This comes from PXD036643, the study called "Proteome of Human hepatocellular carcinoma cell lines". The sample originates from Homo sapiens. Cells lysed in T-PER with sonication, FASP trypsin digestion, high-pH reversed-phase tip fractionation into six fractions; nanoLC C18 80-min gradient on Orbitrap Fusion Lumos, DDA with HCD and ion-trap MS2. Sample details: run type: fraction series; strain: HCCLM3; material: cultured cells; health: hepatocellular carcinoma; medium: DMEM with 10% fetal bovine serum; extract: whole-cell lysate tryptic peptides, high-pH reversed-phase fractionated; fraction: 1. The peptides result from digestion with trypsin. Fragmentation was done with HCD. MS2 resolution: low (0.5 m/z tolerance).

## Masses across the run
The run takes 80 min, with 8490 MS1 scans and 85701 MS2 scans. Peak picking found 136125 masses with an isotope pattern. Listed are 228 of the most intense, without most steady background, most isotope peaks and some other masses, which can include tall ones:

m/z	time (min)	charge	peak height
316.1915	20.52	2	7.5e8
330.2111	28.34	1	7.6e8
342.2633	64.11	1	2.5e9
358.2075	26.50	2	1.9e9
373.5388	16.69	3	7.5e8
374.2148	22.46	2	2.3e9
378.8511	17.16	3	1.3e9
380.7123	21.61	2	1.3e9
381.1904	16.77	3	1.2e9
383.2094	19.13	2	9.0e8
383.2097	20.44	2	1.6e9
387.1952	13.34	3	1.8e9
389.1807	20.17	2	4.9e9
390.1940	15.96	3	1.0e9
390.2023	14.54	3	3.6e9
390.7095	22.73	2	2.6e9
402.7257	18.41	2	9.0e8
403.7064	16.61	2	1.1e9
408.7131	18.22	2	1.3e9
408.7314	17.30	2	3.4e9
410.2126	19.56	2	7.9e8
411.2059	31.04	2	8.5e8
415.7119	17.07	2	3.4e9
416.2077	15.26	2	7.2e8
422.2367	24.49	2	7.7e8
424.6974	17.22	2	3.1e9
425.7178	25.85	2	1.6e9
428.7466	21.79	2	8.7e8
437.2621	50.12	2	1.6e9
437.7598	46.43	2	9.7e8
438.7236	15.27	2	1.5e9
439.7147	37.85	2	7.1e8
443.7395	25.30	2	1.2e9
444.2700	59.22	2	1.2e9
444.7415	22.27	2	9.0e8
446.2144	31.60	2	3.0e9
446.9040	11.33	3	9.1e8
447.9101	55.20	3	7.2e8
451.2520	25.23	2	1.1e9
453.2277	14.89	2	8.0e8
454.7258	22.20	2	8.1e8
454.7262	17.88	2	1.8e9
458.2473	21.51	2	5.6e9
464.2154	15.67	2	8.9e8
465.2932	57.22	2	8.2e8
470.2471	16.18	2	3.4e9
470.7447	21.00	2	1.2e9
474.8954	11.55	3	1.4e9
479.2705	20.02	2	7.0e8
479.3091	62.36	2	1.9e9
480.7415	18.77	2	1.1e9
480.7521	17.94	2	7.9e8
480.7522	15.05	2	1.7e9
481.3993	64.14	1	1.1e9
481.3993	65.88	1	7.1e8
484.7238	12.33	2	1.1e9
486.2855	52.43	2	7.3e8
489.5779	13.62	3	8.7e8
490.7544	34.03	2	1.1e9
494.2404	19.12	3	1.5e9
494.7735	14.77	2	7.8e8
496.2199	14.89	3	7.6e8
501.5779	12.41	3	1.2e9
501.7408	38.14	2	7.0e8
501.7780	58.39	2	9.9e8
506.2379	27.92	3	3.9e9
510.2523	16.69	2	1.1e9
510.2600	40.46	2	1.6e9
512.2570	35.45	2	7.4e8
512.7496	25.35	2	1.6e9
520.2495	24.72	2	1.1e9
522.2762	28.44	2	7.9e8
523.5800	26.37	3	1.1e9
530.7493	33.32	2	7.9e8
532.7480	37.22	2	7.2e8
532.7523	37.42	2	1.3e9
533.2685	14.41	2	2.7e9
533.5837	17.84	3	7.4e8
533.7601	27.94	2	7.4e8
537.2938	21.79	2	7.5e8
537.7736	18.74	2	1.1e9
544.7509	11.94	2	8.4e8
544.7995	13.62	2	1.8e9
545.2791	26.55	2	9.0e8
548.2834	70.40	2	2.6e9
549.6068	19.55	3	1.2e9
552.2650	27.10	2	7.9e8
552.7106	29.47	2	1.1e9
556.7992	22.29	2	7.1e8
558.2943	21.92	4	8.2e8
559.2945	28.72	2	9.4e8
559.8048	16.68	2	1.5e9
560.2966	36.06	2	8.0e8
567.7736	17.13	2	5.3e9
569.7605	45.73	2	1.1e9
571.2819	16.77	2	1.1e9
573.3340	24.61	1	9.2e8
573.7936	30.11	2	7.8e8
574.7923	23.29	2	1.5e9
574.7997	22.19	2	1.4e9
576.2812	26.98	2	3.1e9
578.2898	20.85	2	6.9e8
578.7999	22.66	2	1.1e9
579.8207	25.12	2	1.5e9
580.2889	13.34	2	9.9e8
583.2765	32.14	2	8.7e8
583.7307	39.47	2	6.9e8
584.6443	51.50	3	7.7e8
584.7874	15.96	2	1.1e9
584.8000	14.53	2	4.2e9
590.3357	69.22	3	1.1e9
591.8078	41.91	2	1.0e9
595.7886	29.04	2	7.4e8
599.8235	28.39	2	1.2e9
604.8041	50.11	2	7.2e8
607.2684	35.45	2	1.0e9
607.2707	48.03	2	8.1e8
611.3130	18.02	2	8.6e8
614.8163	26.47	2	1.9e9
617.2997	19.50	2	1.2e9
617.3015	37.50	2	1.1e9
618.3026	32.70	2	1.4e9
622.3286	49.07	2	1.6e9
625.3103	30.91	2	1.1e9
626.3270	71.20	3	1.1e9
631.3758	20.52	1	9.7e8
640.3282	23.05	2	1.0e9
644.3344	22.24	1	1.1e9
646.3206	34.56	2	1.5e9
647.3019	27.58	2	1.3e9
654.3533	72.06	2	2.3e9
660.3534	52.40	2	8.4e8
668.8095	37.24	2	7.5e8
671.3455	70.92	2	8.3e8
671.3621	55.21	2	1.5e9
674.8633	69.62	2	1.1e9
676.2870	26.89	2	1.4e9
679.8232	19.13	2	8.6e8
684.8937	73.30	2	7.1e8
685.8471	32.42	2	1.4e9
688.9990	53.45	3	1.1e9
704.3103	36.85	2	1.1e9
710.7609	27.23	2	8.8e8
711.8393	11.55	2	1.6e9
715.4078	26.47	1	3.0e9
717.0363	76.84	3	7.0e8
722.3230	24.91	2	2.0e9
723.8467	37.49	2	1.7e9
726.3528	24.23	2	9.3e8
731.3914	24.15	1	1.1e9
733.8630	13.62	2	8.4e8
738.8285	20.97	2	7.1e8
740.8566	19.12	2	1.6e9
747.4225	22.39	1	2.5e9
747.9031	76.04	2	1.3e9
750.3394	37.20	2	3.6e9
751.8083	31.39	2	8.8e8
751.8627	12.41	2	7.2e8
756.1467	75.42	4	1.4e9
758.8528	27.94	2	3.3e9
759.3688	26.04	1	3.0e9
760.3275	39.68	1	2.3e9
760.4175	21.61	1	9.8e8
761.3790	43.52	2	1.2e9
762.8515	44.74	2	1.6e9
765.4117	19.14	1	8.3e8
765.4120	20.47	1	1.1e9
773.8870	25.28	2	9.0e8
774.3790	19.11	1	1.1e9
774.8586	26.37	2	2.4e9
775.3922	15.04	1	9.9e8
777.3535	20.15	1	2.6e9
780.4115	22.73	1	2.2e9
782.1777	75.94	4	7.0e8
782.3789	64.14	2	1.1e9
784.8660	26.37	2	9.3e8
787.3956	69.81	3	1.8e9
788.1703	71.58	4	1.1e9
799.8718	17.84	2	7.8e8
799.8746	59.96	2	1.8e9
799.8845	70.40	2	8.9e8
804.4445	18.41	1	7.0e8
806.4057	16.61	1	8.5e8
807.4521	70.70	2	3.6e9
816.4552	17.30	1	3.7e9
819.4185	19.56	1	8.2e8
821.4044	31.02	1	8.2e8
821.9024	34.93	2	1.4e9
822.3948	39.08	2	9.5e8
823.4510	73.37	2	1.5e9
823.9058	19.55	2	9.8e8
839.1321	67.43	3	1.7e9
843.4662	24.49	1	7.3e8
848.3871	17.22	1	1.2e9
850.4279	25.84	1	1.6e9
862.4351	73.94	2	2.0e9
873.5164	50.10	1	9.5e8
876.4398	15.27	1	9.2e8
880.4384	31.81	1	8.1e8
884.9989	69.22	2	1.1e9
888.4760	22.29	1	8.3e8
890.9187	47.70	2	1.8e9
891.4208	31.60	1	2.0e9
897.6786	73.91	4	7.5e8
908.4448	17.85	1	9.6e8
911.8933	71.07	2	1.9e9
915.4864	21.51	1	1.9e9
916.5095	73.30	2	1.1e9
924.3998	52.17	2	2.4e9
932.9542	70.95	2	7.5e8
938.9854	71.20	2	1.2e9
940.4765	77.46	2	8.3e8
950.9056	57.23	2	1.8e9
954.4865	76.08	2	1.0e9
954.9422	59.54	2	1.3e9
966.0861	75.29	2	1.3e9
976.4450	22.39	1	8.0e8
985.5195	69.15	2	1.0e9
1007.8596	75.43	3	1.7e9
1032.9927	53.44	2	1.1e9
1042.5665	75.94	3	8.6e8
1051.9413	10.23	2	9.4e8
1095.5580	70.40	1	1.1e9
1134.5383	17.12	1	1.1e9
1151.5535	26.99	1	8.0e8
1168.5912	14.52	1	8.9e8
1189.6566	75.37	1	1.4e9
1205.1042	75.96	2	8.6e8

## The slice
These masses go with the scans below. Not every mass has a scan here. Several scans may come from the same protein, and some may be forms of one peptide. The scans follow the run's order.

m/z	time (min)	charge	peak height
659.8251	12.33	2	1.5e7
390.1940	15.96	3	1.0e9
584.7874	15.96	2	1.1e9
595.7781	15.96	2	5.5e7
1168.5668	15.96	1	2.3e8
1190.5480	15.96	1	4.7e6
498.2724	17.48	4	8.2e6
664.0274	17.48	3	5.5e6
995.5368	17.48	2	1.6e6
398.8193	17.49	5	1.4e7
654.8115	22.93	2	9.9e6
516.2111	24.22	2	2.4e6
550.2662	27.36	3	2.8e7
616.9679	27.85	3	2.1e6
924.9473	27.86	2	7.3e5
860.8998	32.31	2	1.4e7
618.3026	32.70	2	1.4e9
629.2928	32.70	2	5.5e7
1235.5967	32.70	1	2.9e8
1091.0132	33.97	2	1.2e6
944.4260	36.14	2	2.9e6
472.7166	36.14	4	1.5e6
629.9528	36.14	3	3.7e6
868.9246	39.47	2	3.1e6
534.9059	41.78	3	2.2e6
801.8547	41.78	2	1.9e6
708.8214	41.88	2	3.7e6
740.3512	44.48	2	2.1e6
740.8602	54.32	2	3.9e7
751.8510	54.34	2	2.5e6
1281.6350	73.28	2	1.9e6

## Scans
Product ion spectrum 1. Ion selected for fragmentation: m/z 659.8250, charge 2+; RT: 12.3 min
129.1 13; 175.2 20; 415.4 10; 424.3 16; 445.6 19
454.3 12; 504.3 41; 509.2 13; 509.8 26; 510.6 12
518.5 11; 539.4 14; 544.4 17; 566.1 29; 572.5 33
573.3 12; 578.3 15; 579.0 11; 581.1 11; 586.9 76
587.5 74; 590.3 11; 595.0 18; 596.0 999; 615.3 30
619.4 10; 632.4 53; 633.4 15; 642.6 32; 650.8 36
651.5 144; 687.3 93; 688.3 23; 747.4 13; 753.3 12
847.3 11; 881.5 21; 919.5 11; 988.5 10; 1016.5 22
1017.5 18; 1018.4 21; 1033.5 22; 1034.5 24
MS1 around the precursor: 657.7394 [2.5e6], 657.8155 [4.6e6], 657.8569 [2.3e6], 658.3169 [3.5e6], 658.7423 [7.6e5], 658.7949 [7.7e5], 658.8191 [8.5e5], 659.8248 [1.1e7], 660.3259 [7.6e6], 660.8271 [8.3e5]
Assignments: y5+ at 632.4 | b5+ at 572.5 | b6+ +D at 687.3 | b9+ +SQN at 1016.5 | b10++ +R at 586.9 | y5-NH3+ at 615.3 | y7-NH3+ at 881.5 | y8-NH3+ at 1018.4 | p-H2O++ at 650.8 | y5+ M+1 at 633.4 | b6+ M+1 at 688.3
Likeliest peptide: LGIHEDSQNRK, carrying a sodium ion in place of a proton (+21.982 Da) at an undetermined site (highly likely)

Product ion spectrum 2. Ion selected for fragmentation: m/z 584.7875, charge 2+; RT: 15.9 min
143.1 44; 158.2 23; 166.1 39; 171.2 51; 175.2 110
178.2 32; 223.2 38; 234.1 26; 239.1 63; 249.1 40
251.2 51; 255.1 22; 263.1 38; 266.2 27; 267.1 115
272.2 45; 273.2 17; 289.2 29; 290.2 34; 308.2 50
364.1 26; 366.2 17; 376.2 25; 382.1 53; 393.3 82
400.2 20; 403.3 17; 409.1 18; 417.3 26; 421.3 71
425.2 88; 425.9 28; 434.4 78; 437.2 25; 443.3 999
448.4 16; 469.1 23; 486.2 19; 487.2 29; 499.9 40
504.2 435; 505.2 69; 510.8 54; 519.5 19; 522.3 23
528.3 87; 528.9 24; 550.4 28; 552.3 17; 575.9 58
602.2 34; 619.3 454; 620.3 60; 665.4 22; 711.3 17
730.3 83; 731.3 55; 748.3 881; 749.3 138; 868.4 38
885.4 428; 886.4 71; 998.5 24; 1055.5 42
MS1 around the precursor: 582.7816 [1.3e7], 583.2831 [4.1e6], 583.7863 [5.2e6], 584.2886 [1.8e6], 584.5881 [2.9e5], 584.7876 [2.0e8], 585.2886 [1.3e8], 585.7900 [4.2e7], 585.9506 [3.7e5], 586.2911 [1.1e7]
Assignments: y1+ +R at 175.2 | y2+ +N at 289.2 | y3+ +Q at 417.3 | y4+ +S at 504.2 | y5+ +D at 619.3 | y6+ +E at 748.3 | y7+ +H at 885.4 | y7++ at 443.3 | y8+ +I at 998.5 | y8++ at 499.9 | y9+ +G at 1055.5 | y9++ at 528.3 | b2+ +LG at 171.2 | b4+ +IH at 421.3 | b5+ +E at 550.4 | b6+ +D at 665.4 | y1-NH3+ at 158.2 | y2-NH3+ at 272.2 | y3-NH3+ at 400.2 | y4-NH3+ at 487.2 | y5-NH3+ at 602.2 | y6-H2O+ at 730.3 | y7-NH3+ at 868.4 | b3-H2O+ at 266.2 | b4-H2O+ at 403.3 | a2+ at 143.1 | a4+ at 393.3 | a5+ at 522.3 | b3-NH3+ or b5-H2O++ at 267.1 | p-H2O++ at 575.9 | y4+ M+1 at 505.2 | y5+ M+1 at 620.3 | y6+ M+1 at 749.3 | y7+ M+1 at 886.4
Likeliest peptide: LGIHEDSQNR (almost certain)

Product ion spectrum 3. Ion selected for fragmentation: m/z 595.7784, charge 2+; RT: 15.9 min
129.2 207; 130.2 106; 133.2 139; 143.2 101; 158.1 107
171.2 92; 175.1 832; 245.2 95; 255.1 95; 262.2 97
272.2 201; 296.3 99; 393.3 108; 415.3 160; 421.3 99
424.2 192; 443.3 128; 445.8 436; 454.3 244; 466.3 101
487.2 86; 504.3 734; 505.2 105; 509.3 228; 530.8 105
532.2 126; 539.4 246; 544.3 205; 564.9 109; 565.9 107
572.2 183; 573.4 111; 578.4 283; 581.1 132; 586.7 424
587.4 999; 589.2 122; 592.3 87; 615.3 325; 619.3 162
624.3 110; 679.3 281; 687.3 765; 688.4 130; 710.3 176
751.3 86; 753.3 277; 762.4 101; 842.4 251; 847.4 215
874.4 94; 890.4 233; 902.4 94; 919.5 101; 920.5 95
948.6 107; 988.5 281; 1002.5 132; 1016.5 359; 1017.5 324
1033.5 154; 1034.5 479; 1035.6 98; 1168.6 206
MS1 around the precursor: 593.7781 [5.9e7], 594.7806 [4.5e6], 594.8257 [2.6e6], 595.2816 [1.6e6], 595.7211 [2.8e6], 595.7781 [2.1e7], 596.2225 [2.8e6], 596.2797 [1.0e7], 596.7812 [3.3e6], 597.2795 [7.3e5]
Relative to scan 2, this peptide measures about 21.98 Da heavier. Shared peaks include scan 2's b2+, b4+, y1+, y4+ and y5+. Shifted by that mass, divided by the ion's charge: that scan's b5+ to 572.2, b6+ to 687.3, y7++ to 454.3, y9++ to 539.4.
Assignments: y1+ +R at 175.1 | y4+ +SQN at 504.3 | y5+ +D at 619.3 | y7++ +HE(+21.98) at 454.3 | y9++ +GI at 539.4 | b2+ +LG at 171.2 | b4+ +IH at 421.3 | b5+ +E(+21.98) at 572.2 | b6+ +D at 687.3 | b8+ +SQ at 902.4 | b9+ +N at 1016.5 | y1-NH3+ at 158.1 | y2-NH3+ at 272.2 | y4-NH3+ at 487.2 | y6-NH3+ at 753.3 | y7-NH3+ at 890.4 | y8-H2O+ at 1002.5 | a2+ at 143.2 | a4+ at 393.3 | p-H2O++ at 586.7 | y4+ M+1 at 505.2 | b6+ M+1 at 688.4
Likeliest peptide: LGIHEDSQNR plus a sodium ion in place of a proton (+21.982 Da), site not determined (highly likely)

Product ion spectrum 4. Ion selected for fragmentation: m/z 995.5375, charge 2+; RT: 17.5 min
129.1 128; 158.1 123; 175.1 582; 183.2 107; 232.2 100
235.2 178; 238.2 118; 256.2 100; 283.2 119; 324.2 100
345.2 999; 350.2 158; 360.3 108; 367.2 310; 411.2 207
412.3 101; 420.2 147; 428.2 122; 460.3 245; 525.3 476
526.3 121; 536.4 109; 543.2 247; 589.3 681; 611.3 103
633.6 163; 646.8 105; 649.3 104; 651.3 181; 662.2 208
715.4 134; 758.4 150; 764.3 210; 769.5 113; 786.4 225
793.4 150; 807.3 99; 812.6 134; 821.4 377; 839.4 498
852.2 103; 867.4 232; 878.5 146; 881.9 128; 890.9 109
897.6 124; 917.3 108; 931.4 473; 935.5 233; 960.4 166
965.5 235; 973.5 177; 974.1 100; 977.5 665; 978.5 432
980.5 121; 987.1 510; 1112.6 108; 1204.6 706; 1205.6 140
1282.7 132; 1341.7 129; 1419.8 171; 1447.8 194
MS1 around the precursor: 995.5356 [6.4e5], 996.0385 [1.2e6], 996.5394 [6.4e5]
Assignments: y1+ +R at 175.1 | y5+ at 543.2 | y8+ +PTH at 878.5 | y9+ +S at 965.5 | y12+ +PAA at 1204.6 | y13+ +H at 1341.7 | y16++ +PGQ at 812.6 | b3+ +PIR at 367.2 | b6+ +PGQ at 649.3 | b7+ +H at 786.4 | b11+ at 1112.6 | b14+ +PTH at 1447.8 | y1-NH3+ at 158.1 | y4-H2O+ at 428.2 | y5-H2O+ at 525.3 | b3-NH3+ at 350.2 | b7-NH3+ at 769.5 | a2+ at 183.2 | a7+ at 758.4 | a13+ at 1282.7 | a14+ at 1419.8 | y12+ M+1 at 1205.6
Likeliest peptide: PIRPGQHPAASPTHPSAIR (almost certain)

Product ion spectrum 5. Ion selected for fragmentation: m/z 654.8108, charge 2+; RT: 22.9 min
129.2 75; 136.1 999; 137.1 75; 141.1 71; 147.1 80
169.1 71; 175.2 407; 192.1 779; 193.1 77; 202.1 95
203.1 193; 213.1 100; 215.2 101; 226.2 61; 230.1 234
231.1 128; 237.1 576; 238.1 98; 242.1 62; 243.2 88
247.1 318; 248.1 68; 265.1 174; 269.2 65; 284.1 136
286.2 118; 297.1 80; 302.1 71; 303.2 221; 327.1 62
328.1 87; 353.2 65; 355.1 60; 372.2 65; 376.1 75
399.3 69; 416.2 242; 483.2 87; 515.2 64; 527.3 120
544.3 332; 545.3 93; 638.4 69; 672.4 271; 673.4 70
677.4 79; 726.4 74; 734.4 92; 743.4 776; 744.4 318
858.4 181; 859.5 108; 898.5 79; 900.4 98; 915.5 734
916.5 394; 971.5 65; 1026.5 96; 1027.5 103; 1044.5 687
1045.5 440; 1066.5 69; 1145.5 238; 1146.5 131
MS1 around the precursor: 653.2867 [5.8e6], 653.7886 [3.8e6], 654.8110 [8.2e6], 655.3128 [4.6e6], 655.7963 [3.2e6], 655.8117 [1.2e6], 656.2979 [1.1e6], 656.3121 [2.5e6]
Assignments: y1+ +R at 175.2 | y2+ +Q at 303.2 | y3+ +L at 416.2 | y4+ +Q at 544.3 | y5+ +Q at 672.4 | y6+ +A at 743.4 | y6++ at 372.2 | y7+ +D at 858.4 | y8+ +G at 915.5 | y9+ +E at 1044.5 | y10+ +T at 1145.5 | b2+ +YT at 265.1 | y2-NH3+ at 286.2 | y3-NH3+ at 399.3 | y4-NH3+ at 527.3 | y6-NH3+ at 726.4 | y8-NH3+ at 898.5 | y9-H2O+ at 1026.5 | y9-NH3+ at 1027.5 | b2-H2O+ at 247.1 | b3-H2O+ at 376.1 | a2+ at 237.1 | y4+ M+1 at 545.3 | y5+ M+1 at 673.4 | y6+ M+1 at 744.4 | y7+ M+1 at 859.5 | y8+ M+1 at 916.5 | y9+ M+1 at 1045.5 | y10+ M+1 at 1146.5
Likeliest peptide: YTEGDAQQLQR (almost certain)

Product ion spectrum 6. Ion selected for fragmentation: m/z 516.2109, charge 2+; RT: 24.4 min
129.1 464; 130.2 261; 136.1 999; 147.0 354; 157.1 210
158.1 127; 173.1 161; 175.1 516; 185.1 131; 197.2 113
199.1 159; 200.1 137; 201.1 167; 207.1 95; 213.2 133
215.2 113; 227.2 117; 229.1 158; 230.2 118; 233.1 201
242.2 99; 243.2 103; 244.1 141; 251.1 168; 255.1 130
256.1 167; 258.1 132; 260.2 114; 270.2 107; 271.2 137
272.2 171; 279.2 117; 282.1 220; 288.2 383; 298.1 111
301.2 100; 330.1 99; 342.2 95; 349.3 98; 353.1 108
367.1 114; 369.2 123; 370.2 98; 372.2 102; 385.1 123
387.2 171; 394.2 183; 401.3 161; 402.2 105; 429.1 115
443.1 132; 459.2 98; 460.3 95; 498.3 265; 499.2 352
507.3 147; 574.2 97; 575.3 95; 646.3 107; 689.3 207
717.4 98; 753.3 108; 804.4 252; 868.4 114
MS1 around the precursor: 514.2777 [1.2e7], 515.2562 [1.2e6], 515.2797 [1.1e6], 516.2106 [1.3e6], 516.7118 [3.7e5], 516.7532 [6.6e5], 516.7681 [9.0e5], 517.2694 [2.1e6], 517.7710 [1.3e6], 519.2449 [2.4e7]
Assignments: no assignments
Likeliest peptide: unknown

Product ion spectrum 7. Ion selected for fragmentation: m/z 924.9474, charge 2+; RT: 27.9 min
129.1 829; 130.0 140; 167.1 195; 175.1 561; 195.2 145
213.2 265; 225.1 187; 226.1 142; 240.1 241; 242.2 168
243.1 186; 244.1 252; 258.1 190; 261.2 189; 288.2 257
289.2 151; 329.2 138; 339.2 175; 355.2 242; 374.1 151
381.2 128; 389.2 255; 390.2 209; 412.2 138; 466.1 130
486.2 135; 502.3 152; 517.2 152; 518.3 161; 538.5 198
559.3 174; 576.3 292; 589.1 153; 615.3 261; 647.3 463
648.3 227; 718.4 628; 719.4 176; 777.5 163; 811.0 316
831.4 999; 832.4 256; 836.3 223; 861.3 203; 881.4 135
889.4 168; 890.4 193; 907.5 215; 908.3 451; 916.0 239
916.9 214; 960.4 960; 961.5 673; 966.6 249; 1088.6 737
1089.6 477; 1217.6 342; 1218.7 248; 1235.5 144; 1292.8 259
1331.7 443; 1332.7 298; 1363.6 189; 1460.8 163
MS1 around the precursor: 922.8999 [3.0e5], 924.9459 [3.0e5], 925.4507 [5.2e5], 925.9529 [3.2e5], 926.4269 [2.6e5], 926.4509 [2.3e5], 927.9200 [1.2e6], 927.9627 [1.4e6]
Assignments: y1+ +R at 175.1 | y2+ +L at 288.2 | y4+ +C(+57.02)Q at 576.3 | y5+ +A at 647.3 | y6+ +A at 718.4 | y7+ +L at 831.4 | y8+ +E at 960.4 | y9+ +K at 1088.6 | y10+ +E at 1217.6 | y11+ +N at 1331.7 | y12+ +E at 1460.8 | b3+ +KME at 389.2 | b4+ +E at 518.3 | b7+ +NEK at 889.4 | y4-NH3+ at 559.3 | b2-H2O+ at 242.2 | b2-NH3+ at 243.1 | b5-NH3+ at 615.3 | p-H2O++ at 916.0 | y5+ M+1 at 648.3 | y6+ M+1 at 719.4 | y7+ M+1 at 832.4 | y8+ M+1 at 961.5 | y9+ M+1 at 1089.6 | y10+ M+1 at 1218.7 | y11+ M+1 at 1332.7
Likeliest peptide: KMEENEKELAAC(+57.02)QLR (almost certain)

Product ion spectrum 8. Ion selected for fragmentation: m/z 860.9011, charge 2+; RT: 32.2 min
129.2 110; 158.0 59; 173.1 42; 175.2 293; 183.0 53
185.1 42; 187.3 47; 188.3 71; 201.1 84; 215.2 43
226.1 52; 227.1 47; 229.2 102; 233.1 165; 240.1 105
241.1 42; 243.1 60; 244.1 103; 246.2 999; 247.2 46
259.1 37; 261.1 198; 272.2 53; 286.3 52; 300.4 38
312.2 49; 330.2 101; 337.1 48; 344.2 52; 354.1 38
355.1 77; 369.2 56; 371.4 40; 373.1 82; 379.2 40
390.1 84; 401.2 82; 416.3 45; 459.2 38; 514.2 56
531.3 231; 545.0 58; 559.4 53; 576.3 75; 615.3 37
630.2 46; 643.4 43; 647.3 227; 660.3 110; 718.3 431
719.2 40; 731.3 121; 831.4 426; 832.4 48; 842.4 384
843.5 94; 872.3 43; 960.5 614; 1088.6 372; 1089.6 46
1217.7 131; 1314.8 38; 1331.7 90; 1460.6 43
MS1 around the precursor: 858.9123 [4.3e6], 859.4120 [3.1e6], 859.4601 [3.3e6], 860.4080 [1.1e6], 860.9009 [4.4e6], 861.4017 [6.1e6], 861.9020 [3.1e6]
Compared with scan 7, this peptide measures about 128.09 Da lighter. Shared peaks include that scan's y5+, y6+, y7+, y8+, y9+, y10+, y11+ and y12+. Shifted by that mass: scan 7's b3+ to 261.1 (b2+ here), b4+ to 390.1 (b3+ here).
Assignments: y1+ +R at 175.2 | y4+ +C(+57.02)QL at 576.3 | y5+ +A at 647.3 | y6+ +A at 718.3 | y7+ +L at 831.4 | y8+ +E at 960.5 | y9+ +K at 1088.6 | y9++ at 545.0 | y10+ +E at 1217.7 | y11+ +N at 1331.7 | y12+ +E at 1460.6 | y12++ at 731.3 | b2+ +ME at 261.1 | b3+ +E at 390.1 | y1-NH3+ at 158.0 | b2-H2O+ at 243.1 | b3-NH3+ at 373.1 | b5-H2O+ at 615.3 | b7-H2O+ at 872.3 | a2+ at 233.1 | y6+ M+1 at 719.2 | y7+ M+1 at 832.4 | y9+ M+1 at 1089.6
Likeliest peptide: MEENEKELAAC(+57.02)QLR (almost certain)

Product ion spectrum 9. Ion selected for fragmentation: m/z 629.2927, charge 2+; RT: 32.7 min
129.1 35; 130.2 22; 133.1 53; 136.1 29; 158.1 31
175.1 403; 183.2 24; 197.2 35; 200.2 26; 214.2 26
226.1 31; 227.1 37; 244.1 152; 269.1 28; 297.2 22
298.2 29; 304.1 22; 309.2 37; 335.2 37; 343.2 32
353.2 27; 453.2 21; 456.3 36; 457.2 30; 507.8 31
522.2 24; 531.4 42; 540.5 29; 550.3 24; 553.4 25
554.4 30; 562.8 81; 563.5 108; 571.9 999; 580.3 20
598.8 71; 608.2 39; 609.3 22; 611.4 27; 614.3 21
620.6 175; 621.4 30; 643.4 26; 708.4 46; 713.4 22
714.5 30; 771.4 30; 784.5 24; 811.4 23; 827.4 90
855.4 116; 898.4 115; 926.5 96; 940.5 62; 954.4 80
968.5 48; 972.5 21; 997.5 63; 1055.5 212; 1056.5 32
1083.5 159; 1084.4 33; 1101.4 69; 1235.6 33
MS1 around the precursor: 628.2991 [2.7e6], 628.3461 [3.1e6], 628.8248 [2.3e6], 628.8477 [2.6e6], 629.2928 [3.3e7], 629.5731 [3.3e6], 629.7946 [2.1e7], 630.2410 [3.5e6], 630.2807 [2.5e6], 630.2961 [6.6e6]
Assignments: no assignments
Likeliest peptide: no reliable match

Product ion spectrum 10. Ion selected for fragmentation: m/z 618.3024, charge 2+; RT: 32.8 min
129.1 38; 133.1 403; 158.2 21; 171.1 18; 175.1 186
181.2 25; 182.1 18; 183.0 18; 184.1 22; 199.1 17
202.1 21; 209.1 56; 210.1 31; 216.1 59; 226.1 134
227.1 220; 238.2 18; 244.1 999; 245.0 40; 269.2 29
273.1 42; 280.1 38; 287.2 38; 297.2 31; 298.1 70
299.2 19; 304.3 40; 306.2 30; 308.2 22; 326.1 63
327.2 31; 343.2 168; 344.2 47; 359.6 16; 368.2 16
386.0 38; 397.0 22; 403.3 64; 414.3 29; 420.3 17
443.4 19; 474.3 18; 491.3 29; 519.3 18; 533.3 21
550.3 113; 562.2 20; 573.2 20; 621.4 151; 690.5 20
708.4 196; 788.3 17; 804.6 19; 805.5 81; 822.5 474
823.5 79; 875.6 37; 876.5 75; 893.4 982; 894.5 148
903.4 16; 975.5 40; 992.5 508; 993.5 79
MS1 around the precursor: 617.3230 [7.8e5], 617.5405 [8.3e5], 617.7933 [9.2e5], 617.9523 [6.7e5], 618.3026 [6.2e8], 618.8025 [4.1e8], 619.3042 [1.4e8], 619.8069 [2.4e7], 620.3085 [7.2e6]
Assignments: y1+ +R at 175.1 | y2+ +E at 304.3 | y3+ +V at 403.3 | y4+ +F at 550.3 | y5+ +A at 621.4 | y6+ +S at 708.4 | y7+ +N at 822.5 | y8+ +A at 893.4 | y9+ +V at 992.5 | b2+ +DQ at 244.1 | b3+ +V at 343.2 | b4+ +A at 414.3 | y1-NH3+ at 158.2 | y2-NH3+ at 287.2 | y4-NH3+ at 533.3 | y8-NH3+ at 876.5 | y9-NH3+ at 975.5 | b2-H2O+ at 226.1 | b2-NH3+ at 227.1 | b3-NH3+ at 326.1 | a2+ at 216.1 | y7-NH3+ or a8+ at 805.5 | y7+ M+1 at 823.5 | y8+ M+1 at 894.5 | y9+ M+1 at 993.5
Likeliest peptide: DQVANSAFVER (almost certain)

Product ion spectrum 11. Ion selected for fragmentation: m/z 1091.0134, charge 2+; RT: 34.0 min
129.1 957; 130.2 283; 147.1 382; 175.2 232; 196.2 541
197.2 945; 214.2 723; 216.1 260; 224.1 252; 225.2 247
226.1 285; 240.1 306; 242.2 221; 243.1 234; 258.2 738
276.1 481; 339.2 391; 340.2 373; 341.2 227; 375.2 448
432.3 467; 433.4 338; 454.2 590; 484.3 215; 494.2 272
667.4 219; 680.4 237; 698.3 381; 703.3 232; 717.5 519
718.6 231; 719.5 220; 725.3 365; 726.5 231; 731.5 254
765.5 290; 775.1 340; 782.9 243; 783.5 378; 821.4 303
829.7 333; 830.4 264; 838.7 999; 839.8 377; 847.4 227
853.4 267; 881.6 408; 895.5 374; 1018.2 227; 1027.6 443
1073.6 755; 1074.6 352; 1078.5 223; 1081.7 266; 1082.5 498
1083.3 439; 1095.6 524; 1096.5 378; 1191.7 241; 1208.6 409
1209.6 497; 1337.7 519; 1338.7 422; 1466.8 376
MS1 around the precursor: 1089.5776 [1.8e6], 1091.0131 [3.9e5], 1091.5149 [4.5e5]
Assignments: no assignments
Likeliest peptide: no reliable match

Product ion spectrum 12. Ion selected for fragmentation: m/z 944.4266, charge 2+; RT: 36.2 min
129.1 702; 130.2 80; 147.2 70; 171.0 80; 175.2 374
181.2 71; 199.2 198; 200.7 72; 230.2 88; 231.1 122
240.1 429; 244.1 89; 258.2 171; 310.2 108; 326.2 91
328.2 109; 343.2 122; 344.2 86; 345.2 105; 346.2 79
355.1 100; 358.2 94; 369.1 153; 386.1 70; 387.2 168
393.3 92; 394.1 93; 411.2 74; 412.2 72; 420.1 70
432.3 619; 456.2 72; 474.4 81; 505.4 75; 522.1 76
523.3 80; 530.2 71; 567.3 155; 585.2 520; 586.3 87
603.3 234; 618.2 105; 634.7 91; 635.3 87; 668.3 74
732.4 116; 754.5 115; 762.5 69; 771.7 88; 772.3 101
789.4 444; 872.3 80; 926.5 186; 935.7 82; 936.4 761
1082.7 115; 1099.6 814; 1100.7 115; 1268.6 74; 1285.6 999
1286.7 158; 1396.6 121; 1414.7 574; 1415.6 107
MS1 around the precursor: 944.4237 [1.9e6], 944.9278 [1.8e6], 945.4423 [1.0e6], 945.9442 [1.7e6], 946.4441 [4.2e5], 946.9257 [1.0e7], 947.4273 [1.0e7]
Assignments: y1+ +R at 175.2 | y3+ +KE at 432.3 | y6+ +NAD at 732.4 | y8+ +FG at 936.4 | y9+ +Y at 1099.6 | y10+ +W at 1285.6 | y11+ +E at 1414.7 | b4+ at 474.4 | b5+ +E at 603.3 | y4-NH3+ at 530.2 | y7-H2O++ at 386.1 | y10-NH3+ at 1268.6 | y11-H2O+ at 1396.6 | b2-H2O+ at 199.2 | b3-H2O+ at 328.2 | b4-H2O+ at 456.2 | b5-H2O+ at 585.2 | b6-NH3+ or y7-NH3+ at 772.3 | y7+ or b6+ at 789.4 | p-H2O++ at 935.7 | y9+ M+1 at 1100.7 | y10+ M+1 at 1286.7 | y11+ M+1 at 1415.6
Likeliest peptide: ESEKEWYFGNADKER (almost certain)

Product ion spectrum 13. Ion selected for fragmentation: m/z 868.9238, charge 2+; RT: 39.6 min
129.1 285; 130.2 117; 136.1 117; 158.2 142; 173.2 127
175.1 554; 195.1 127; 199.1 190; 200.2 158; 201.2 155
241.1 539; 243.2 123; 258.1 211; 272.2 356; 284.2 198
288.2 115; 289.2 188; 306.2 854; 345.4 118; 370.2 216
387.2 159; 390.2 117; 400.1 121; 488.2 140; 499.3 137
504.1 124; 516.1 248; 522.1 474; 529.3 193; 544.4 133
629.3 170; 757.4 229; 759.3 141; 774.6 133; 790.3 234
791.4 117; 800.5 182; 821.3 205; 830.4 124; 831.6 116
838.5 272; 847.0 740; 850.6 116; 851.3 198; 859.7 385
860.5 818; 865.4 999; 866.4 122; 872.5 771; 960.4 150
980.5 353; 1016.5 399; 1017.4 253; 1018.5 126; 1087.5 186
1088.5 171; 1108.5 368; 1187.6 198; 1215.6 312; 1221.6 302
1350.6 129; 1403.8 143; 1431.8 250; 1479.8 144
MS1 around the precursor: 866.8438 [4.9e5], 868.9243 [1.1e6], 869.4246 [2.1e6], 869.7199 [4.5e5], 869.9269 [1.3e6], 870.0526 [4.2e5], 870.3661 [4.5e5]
Assignments: y1+ +R at 175.1 | y2+ +M at 306.2 | y4+ +SE at 522.1 | y7+ +TLE at 865.4 | y8+ +D at 980.5 | y9+ +K at 1108.5 | y10+ +L at 1221.6 | y11+ +E at 1350.6 | y12+ +E at 1479.8 | b2+ +TR at 258.1 | b3+ +E at 387.2 | b4+ +E at 516.1 | b5+ +L at 629.3 | b6+ +K at 757.4 | b7+ +D at 872.5 | b10+ +TLE at 1215.6 | b12+ +SE at 1431.8 | y2-H2O+ at 288.2 | y2-NH3+ at 289.2 | y4-H2O+ at 504.1 | b2-NH3+ at 241.1 | b3-NH3+ at 370.2 | b4-NH3+ at 499.3 | a4+ at 488.2 | a10+ at 1187.6 | p-H2O++ at 859.7 | y7+ M+1 at 866.4
Likeliest peptide: TREELKDTLESEMR (almost certain)

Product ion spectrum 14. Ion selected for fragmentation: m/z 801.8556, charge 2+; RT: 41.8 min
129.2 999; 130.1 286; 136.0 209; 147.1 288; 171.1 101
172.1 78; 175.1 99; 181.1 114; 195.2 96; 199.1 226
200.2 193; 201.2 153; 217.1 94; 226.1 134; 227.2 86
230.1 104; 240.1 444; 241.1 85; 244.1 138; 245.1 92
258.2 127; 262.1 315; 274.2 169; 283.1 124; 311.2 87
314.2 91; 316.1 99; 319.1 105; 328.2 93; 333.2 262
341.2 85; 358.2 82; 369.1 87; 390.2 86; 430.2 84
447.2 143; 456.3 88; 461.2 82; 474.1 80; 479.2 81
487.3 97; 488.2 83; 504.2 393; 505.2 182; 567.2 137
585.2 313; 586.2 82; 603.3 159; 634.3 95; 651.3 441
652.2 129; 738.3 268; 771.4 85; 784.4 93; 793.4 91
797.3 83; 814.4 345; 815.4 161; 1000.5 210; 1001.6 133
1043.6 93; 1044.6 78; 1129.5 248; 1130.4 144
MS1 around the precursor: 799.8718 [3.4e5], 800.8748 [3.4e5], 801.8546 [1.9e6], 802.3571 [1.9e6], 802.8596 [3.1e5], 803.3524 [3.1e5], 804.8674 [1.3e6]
Compared with scan 12, the neutral mass is about 285.14 Da lighter. Recurring here: that scan's b4+ and b5+. Shifted by that mass: that scan's y3+ to 147.1 (y1+ here), y6+ to 447.2 (y4+ here), y8+ to 651.3 (y6+ here), y9+ to 814.4 (y7+ here), y10+ to 1000.5 (y8+ here).
Assignments: y1+ +K at 147.1 | y2+ +D at 262.1 | y3+ +A at 333.2 | y4+ +N at 447.2 | y5+ +G at 504.2 | y6+ +F at 651.3 | y7+ +Y at 814.4 | y8+ +W at 1000.5 | y9+ +E at 1129.5 | b2+ +ES at 217.1 | b4+ +EK at 474.1 | b5+ +E at 603.3 | y1-H2O+ at 129.2 | y2-H2O+ at 244.1 | y3-NH3+ at 316.1 | y4-NH3+ at 430.2 | y6-NH3+ at 634.3 | y7-NH3+ at 797.3 | b2-H2O+ at 199.1 | b3-H2O+ at 328.2 | b4-H2O+ at 456.3 | b5-H2O+ at 585.2 | b6-H2O+ at 771.4 | imm Y at 136.0 | y6+ M+1 at 652.2 | y7+ M+1 at 815.4 | y8+ M+1 at 1001.6 | y9+ M+1 at 1130.4
Likeliest peptide: ESEKEWYFGNADK (almost certain)

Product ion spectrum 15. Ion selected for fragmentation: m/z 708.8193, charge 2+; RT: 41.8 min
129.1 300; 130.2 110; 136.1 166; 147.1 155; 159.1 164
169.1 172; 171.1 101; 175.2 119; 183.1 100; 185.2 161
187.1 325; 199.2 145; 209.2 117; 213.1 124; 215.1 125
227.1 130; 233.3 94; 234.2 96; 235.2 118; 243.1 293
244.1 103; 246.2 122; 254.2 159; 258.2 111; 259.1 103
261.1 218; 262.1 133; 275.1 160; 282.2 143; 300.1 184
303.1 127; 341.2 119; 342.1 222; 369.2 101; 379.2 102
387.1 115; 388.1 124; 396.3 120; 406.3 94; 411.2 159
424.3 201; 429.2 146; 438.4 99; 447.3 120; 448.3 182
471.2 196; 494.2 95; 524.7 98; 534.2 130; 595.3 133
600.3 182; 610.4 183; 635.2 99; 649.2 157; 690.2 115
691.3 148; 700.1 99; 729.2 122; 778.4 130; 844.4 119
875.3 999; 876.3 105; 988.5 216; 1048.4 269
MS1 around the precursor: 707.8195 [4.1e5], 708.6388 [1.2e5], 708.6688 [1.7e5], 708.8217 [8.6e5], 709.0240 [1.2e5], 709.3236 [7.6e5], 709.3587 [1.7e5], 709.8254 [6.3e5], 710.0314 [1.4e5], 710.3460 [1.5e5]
Assignments: y1+ +K at 147.1 | y4+ +EEE at 534.2 | y5+ +D at 649.2 | y6+ +E at 778.4 | y7+ +P at 875.3 | y7++ at 438.4 | y8+ +L at 988.5 | b2+ +EG at 187.1 | b3+ +L at 300.1 | b4+ +E at 429.2 | y1-H2O+ at 129.1 | y2-H2O+ at 258.2 | y3-H2O+ at 387.1 | y3-NH3+ at 388.1 | b2-H2O+ at 169.1 | b3-H2O+ at 282.2 | b4-H2O+ at 411.2 | a2+ at 159.1 | p-H2O++ at 700.1 | y7+ M+1 at 876.3
Likeliest peptide: EGLELPEDEEEK (almost certain)

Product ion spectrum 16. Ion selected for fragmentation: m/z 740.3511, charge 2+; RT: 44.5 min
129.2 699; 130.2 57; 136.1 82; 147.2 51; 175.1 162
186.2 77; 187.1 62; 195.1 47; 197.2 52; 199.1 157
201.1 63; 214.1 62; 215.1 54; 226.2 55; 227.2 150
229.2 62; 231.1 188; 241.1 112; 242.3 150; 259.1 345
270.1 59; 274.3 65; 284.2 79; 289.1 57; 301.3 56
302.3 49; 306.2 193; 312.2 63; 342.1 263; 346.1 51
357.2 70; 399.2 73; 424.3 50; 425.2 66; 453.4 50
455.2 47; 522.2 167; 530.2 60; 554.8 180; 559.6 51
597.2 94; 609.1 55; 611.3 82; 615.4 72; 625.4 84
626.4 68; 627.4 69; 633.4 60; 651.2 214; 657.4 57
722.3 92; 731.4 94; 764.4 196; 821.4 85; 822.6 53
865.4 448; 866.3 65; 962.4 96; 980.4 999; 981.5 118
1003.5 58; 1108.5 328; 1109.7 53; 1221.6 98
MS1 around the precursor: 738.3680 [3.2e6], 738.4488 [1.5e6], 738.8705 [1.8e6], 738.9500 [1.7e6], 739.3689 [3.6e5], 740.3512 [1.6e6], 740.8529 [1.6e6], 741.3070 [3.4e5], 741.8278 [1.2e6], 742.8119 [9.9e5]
Relative to scan 13, the neutral mass is about 257.15 Da lighter. Shared peaks include scan 13's y1+, y2+, y4+, y7+, y8+, y9+ and y10+. Shifted by that mass: that scan's b4+ to 259.1 (b2+ here), b7+ to 615.4 (b5+ here).
Assignments: y1+ +R at 175.1 | y2+ +M at 306.2 | y4+ +SE at 522.2 | y5+ +E at 651.2 | y6+ +L at 764.4 | y7+ +T at 865.4 | y8+ +D at 980.4 | y9+ +K at 1108.5 | y9++ at 554.8 | y10+ +L at 1221.6 | y10++ at 611.3 | b2+ +EE at 259.1 | b5+ +LKD at 615.4 | y2-NH3+ at 289.1 | y7-H2O++ at 424.3 | y8-H2O+ at 962.4 | b2-H2O+ at 241.1 | b5-H2O+ at 597.2 | a2+ at 231.1 | p-H2O++ at 731.4 | y7+ M+1 at 866.3 | y8+ M+1 at 981.5 | y9+ M+1 at 1109.7
Likeliest peptide: EELKDTLESEMR (almost certain)

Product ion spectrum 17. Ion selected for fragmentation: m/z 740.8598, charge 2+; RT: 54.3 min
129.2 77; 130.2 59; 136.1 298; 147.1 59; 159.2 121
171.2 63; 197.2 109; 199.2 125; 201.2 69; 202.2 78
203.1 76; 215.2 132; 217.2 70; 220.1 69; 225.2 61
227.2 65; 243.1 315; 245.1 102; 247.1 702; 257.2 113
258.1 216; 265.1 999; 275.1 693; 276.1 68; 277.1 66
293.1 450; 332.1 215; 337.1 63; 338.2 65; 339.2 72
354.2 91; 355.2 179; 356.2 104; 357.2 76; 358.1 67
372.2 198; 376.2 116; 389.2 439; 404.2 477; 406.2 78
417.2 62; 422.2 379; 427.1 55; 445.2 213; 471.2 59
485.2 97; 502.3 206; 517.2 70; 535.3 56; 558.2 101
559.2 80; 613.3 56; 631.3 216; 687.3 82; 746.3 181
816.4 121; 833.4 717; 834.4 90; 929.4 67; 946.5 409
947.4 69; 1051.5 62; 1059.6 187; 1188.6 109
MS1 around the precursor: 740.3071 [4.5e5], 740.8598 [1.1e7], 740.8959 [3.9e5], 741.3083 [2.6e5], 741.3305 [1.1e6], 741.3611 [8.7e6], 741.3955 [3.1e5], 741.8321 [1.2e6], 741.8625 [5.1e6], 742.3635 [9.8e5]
Assignments: y1+ +K at 147.1 | y2+ +Q at 275.1 | y3+ +N at 389.2 | y4+ +L at 502.3 | y5+ +E at 631.3 | y6+ +D at 746.3 | y7+ +S at 833.4 | y7++ at 417.2 | y8+ +L at 946.5 | y9+ +L at 1059.6 | y10+ +E at 1188.6 | b2+ +EY at 293.1 | b3+ +E at 422.2 | b4+ +L at 535.3 | y1-H2O+ at 129.2 | y2-H2O+ at 257.2 | y2-NH3+ at 258.1 | y3-NH3+ at 372.2 | y4-NH3+ at 485.2 | y5-H2O+ at 613.3 | y7-NH3+ at 816.4 | y8-NH3+ at 929.4 | b3-H2O+ at 404.2 | b4-H2O+ at 517.2 | a2+ at 265.1 | imm Y at 136.1 | y7+ M+1 at 834.4 | y8+ M+1 at 947.4
Likeliest peptide: EYELLSDELNQK (almost certain)

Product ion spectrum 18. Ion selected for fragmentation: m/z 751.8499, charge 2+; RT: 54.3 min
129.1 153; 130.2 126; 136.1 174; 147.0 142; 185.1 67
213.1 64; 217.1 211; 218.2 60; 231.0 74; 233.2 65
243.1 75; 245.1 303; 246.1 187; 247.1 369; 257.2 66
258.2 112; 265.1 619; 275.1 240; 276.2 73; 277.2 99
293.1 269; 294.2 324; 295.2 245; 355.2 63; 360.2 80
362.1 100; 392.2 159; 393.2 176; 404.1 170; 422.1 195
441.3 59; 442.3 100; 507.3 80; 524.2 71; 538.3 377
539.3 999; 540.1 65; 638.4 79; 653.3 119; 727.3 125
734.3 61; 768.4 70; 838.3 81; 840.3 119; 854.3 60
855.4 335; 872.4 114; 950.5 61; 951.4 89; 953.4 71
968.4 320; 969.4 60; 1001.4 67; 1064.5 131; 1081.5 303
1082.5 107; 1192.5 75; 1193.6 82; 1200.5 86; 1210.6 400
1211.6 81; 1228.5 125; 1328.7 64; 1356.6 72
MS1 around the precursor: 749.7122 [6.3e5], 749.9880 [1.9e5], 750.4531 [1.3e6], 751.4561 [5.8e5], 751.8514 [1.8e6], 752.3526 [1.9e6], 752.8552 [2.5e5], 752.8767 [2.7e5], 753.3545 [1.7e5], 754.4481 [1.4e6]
Compared with scan 17, this peptide measures about 21.98 Da heavier. The peaks in common include that scan's b2+, b3+ and y1+. Shifted by that mass: scan 17's y6+ to 768.4, y7+ to 855.4, y8+ to 968.4, y9+ to 1081.5, y10+ to 1210.6.
Assignments: y1+ +K at 147.0 | y6+ at 768.4 | y7+ +S at 855.4 | y8+ +L at 968.4 | y9+ +L at 1081.5 | y10+ +E at 1210.6 | b2+ +EY at 293.1 | b3+ +E at 422.1 | b7+ at 872.4 | b8+ +E at 1001.4 | b10+ +LN at 1228.5 | y1-H2O+ at 129.1 | y2-H2O+ at 257.2 | y2-NH3+ at 258.2 | y7-NH3+ at 838.3 | y8-H2O+ at 950.5 | y8-NH3+ at 951.4 | y9-NH3+ at 1064.5 | y10-H2O+ at 1192.5 | y10-NH3+ at 1193.6 | b3-H2O+ at 404.1 | b7-H2O+ at 854.3 | a2+ at 265.1 | a4+ at 507.3 | a10+ at 1200.5 | a11+ at 1328.7 | b2-H2O+ or y2+ at 275.1 | imm Y at 136.1 | y8+ M+1 at 969.4 | y9+ M+1 at 1082.5 | y10+ M+1 at 1211.6
Likeliest peptide: EYELLSDELNQK, carrying a sodium ion in place of a proton (+21.982 Da) at an undetermined site (highly likely)

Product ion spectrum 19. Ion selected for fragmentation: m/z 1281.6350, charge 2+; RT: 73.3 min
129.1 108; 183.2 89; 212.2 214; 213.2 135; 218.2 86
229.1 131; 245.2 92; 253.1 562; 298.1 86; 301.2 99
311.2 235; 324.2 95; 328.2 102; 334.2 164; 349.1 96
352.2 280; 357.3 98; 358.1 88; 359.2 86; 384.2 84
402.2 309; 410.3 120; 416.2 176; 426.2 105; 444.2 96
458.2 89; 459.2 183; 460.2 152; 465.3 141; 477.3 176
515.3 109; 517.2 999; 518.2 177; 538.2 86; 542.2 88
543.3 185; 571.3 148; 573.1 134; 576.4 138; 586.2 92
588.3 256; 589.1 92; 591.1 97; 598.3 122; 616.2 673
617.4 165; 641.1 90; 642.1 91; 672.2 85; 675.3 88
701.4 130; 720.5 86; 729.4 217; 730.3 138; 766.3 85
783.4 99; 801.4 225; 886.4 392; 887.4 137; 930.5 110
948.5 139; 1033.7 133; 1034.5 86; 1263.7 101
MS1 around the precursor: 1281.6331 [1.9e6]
Assignments: y2+ +AK at 218.2 | y3+ +M at 349.1 | y4+ +Q at 477.3 | y5+ +V at 576.4 | y6+ +V at 675.3 | y8+ +PN at 886.4 | y9+ +F at 1033.7 | y11+ +TE at 1263.7 | b3+ +TYH at 402.2 | b4+ +D at 517.2 | b5+ +V at 616.2 | b6+ +I at 729.4 | y1-H2O+ at 129.1 | y4-H2O+ at 459.2 | b3-H2O+ at 384.2 | b5-H2O+ at 598.3 | a5+ at 588.3 | a6+ at 701.4 | b4+ M+1 at 518.2 | b5+ M+1 at 617.4 | y8+ M+1 at 887.4 | y9+ M+1 at 1034.5
Likeliest peptide: TYHDVIPISC(+57.02)LTEFPNVVQMAK (almost certain)

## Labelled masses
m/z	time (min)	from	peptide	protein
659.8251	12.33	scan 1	LGIHEDSQNRK and a sodium ion in place of a proton (+21.982 Da), position not fixed by the fragments	HSP90AA1
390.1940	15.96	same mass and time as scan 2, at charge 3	LGIHEDSQNR	HSP90AA1
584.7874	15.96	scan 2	LGIHEDSQNR	HSP90AA1
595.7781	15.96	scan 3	LGIHEDSQNR, carrying a sodium ion in place of a proton (+21.982 Da) at an undetermined site	HSP90AA1
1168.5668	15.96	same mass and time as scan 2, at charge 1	LGIHEDSQNR	HSP90AA1
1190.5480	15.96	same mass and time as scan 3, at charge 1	LGIHEDSQNR with a sodium ion in place of a proton (+21.982 Da) (unlocalised)	HSP90AA1
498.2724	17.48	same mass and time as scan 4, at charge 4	PIRPGQHPAASPTHPSAIR	KIF5B
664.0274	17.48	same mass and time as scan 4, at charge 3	PIRPGQHPAASPTHPSAIR	KIF5B
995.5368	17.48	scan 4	PIRPGQHPAASPTHPSAIR	KIF5B
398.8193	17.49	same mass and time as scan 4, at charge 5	PIRPGQHPAASPTHPSAIR	KIF5B
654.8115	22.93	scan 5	YTEGDAQQLQR	RAP1GAP
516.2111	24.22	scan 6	unlabelled	-
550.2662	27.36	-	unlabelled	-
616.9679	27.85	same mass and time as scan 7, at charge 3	KMEENEKELAAC(+57.02)QLR	KIF5B
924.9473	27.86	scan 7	KMEENEKELAAC(+57.02)QLR	KIF5B
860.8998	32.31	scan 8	MEENEKELAAC(+57.02)QLR	KIF5B
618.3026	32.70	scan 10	DQVANSAFVER	HSP90AA1
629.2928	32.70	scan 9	unlabelled	-
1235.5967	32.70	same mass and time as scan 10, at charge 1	DQVANSAFVER	HSP90AA1
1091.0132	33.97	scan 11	unlabelled	-
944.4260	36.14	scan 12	ESEKEWYFGNADKER	DNAJC13
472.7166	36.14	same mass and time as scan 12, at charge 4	ESEKEWYFGNADKER	DNAJC13
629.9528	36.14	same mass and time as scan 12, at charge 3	ESEKEWYFGNADKER	DNAJC13
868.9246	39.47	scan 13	TREELKDTLESEMR	DNAJC13
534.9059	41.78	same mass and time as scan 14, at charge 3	ESEKEWYFGNADK	DNAJC13
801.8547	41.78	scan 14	ESEKEWYFGNADK	DNAJC13
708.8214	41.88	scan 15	EGLELPEDEEEK	HSP90AA1 (or a close relative)
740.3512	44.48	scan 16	EELKDTLESEMR	DNAJC13
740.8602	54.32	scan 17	EYELLSDELNQK	KIF5B
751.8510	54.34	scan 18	EYELLSDELNQK with a sodium ion in place of a proton (+21.982 Da); the site is not settled	KIF5B
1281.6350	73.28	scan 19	TYHDVIPISC(+57.02)LTEFPNVVQMAK	RAP1GAP

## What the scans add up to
- Scans 1, 2, 3, 10 and 15: 4 peptides of Heat shock protein HSP 90-alpha (HSP90AA1, P07900). These scans cover residues 447-457, 500-510 and 547-558 of its 732 residues. 1 of the peptides could also come from a close relative.
- Scans 4, 7, 8, 17 and 18: 4 peptides of Kinesin-1 heavy chain (KIF5B, P33176). These scans cover residues 515-526, 621-635 and 923-941 of its 963 residues.
- Scans 5 and 19: 2 peptides of Rap1 GTPase-activating protein 1 (RAP1GAP, P47736). These scans cover residues 137-158 and 274-284 of its 663 residues.
- Scans 12, 13, 14 and 16: 4 peptides of DnaJ homolog subfamily C member 13 (DNAJC13, O75165). These scans cover residues 780-793 and 971-985 of its 2243 residues.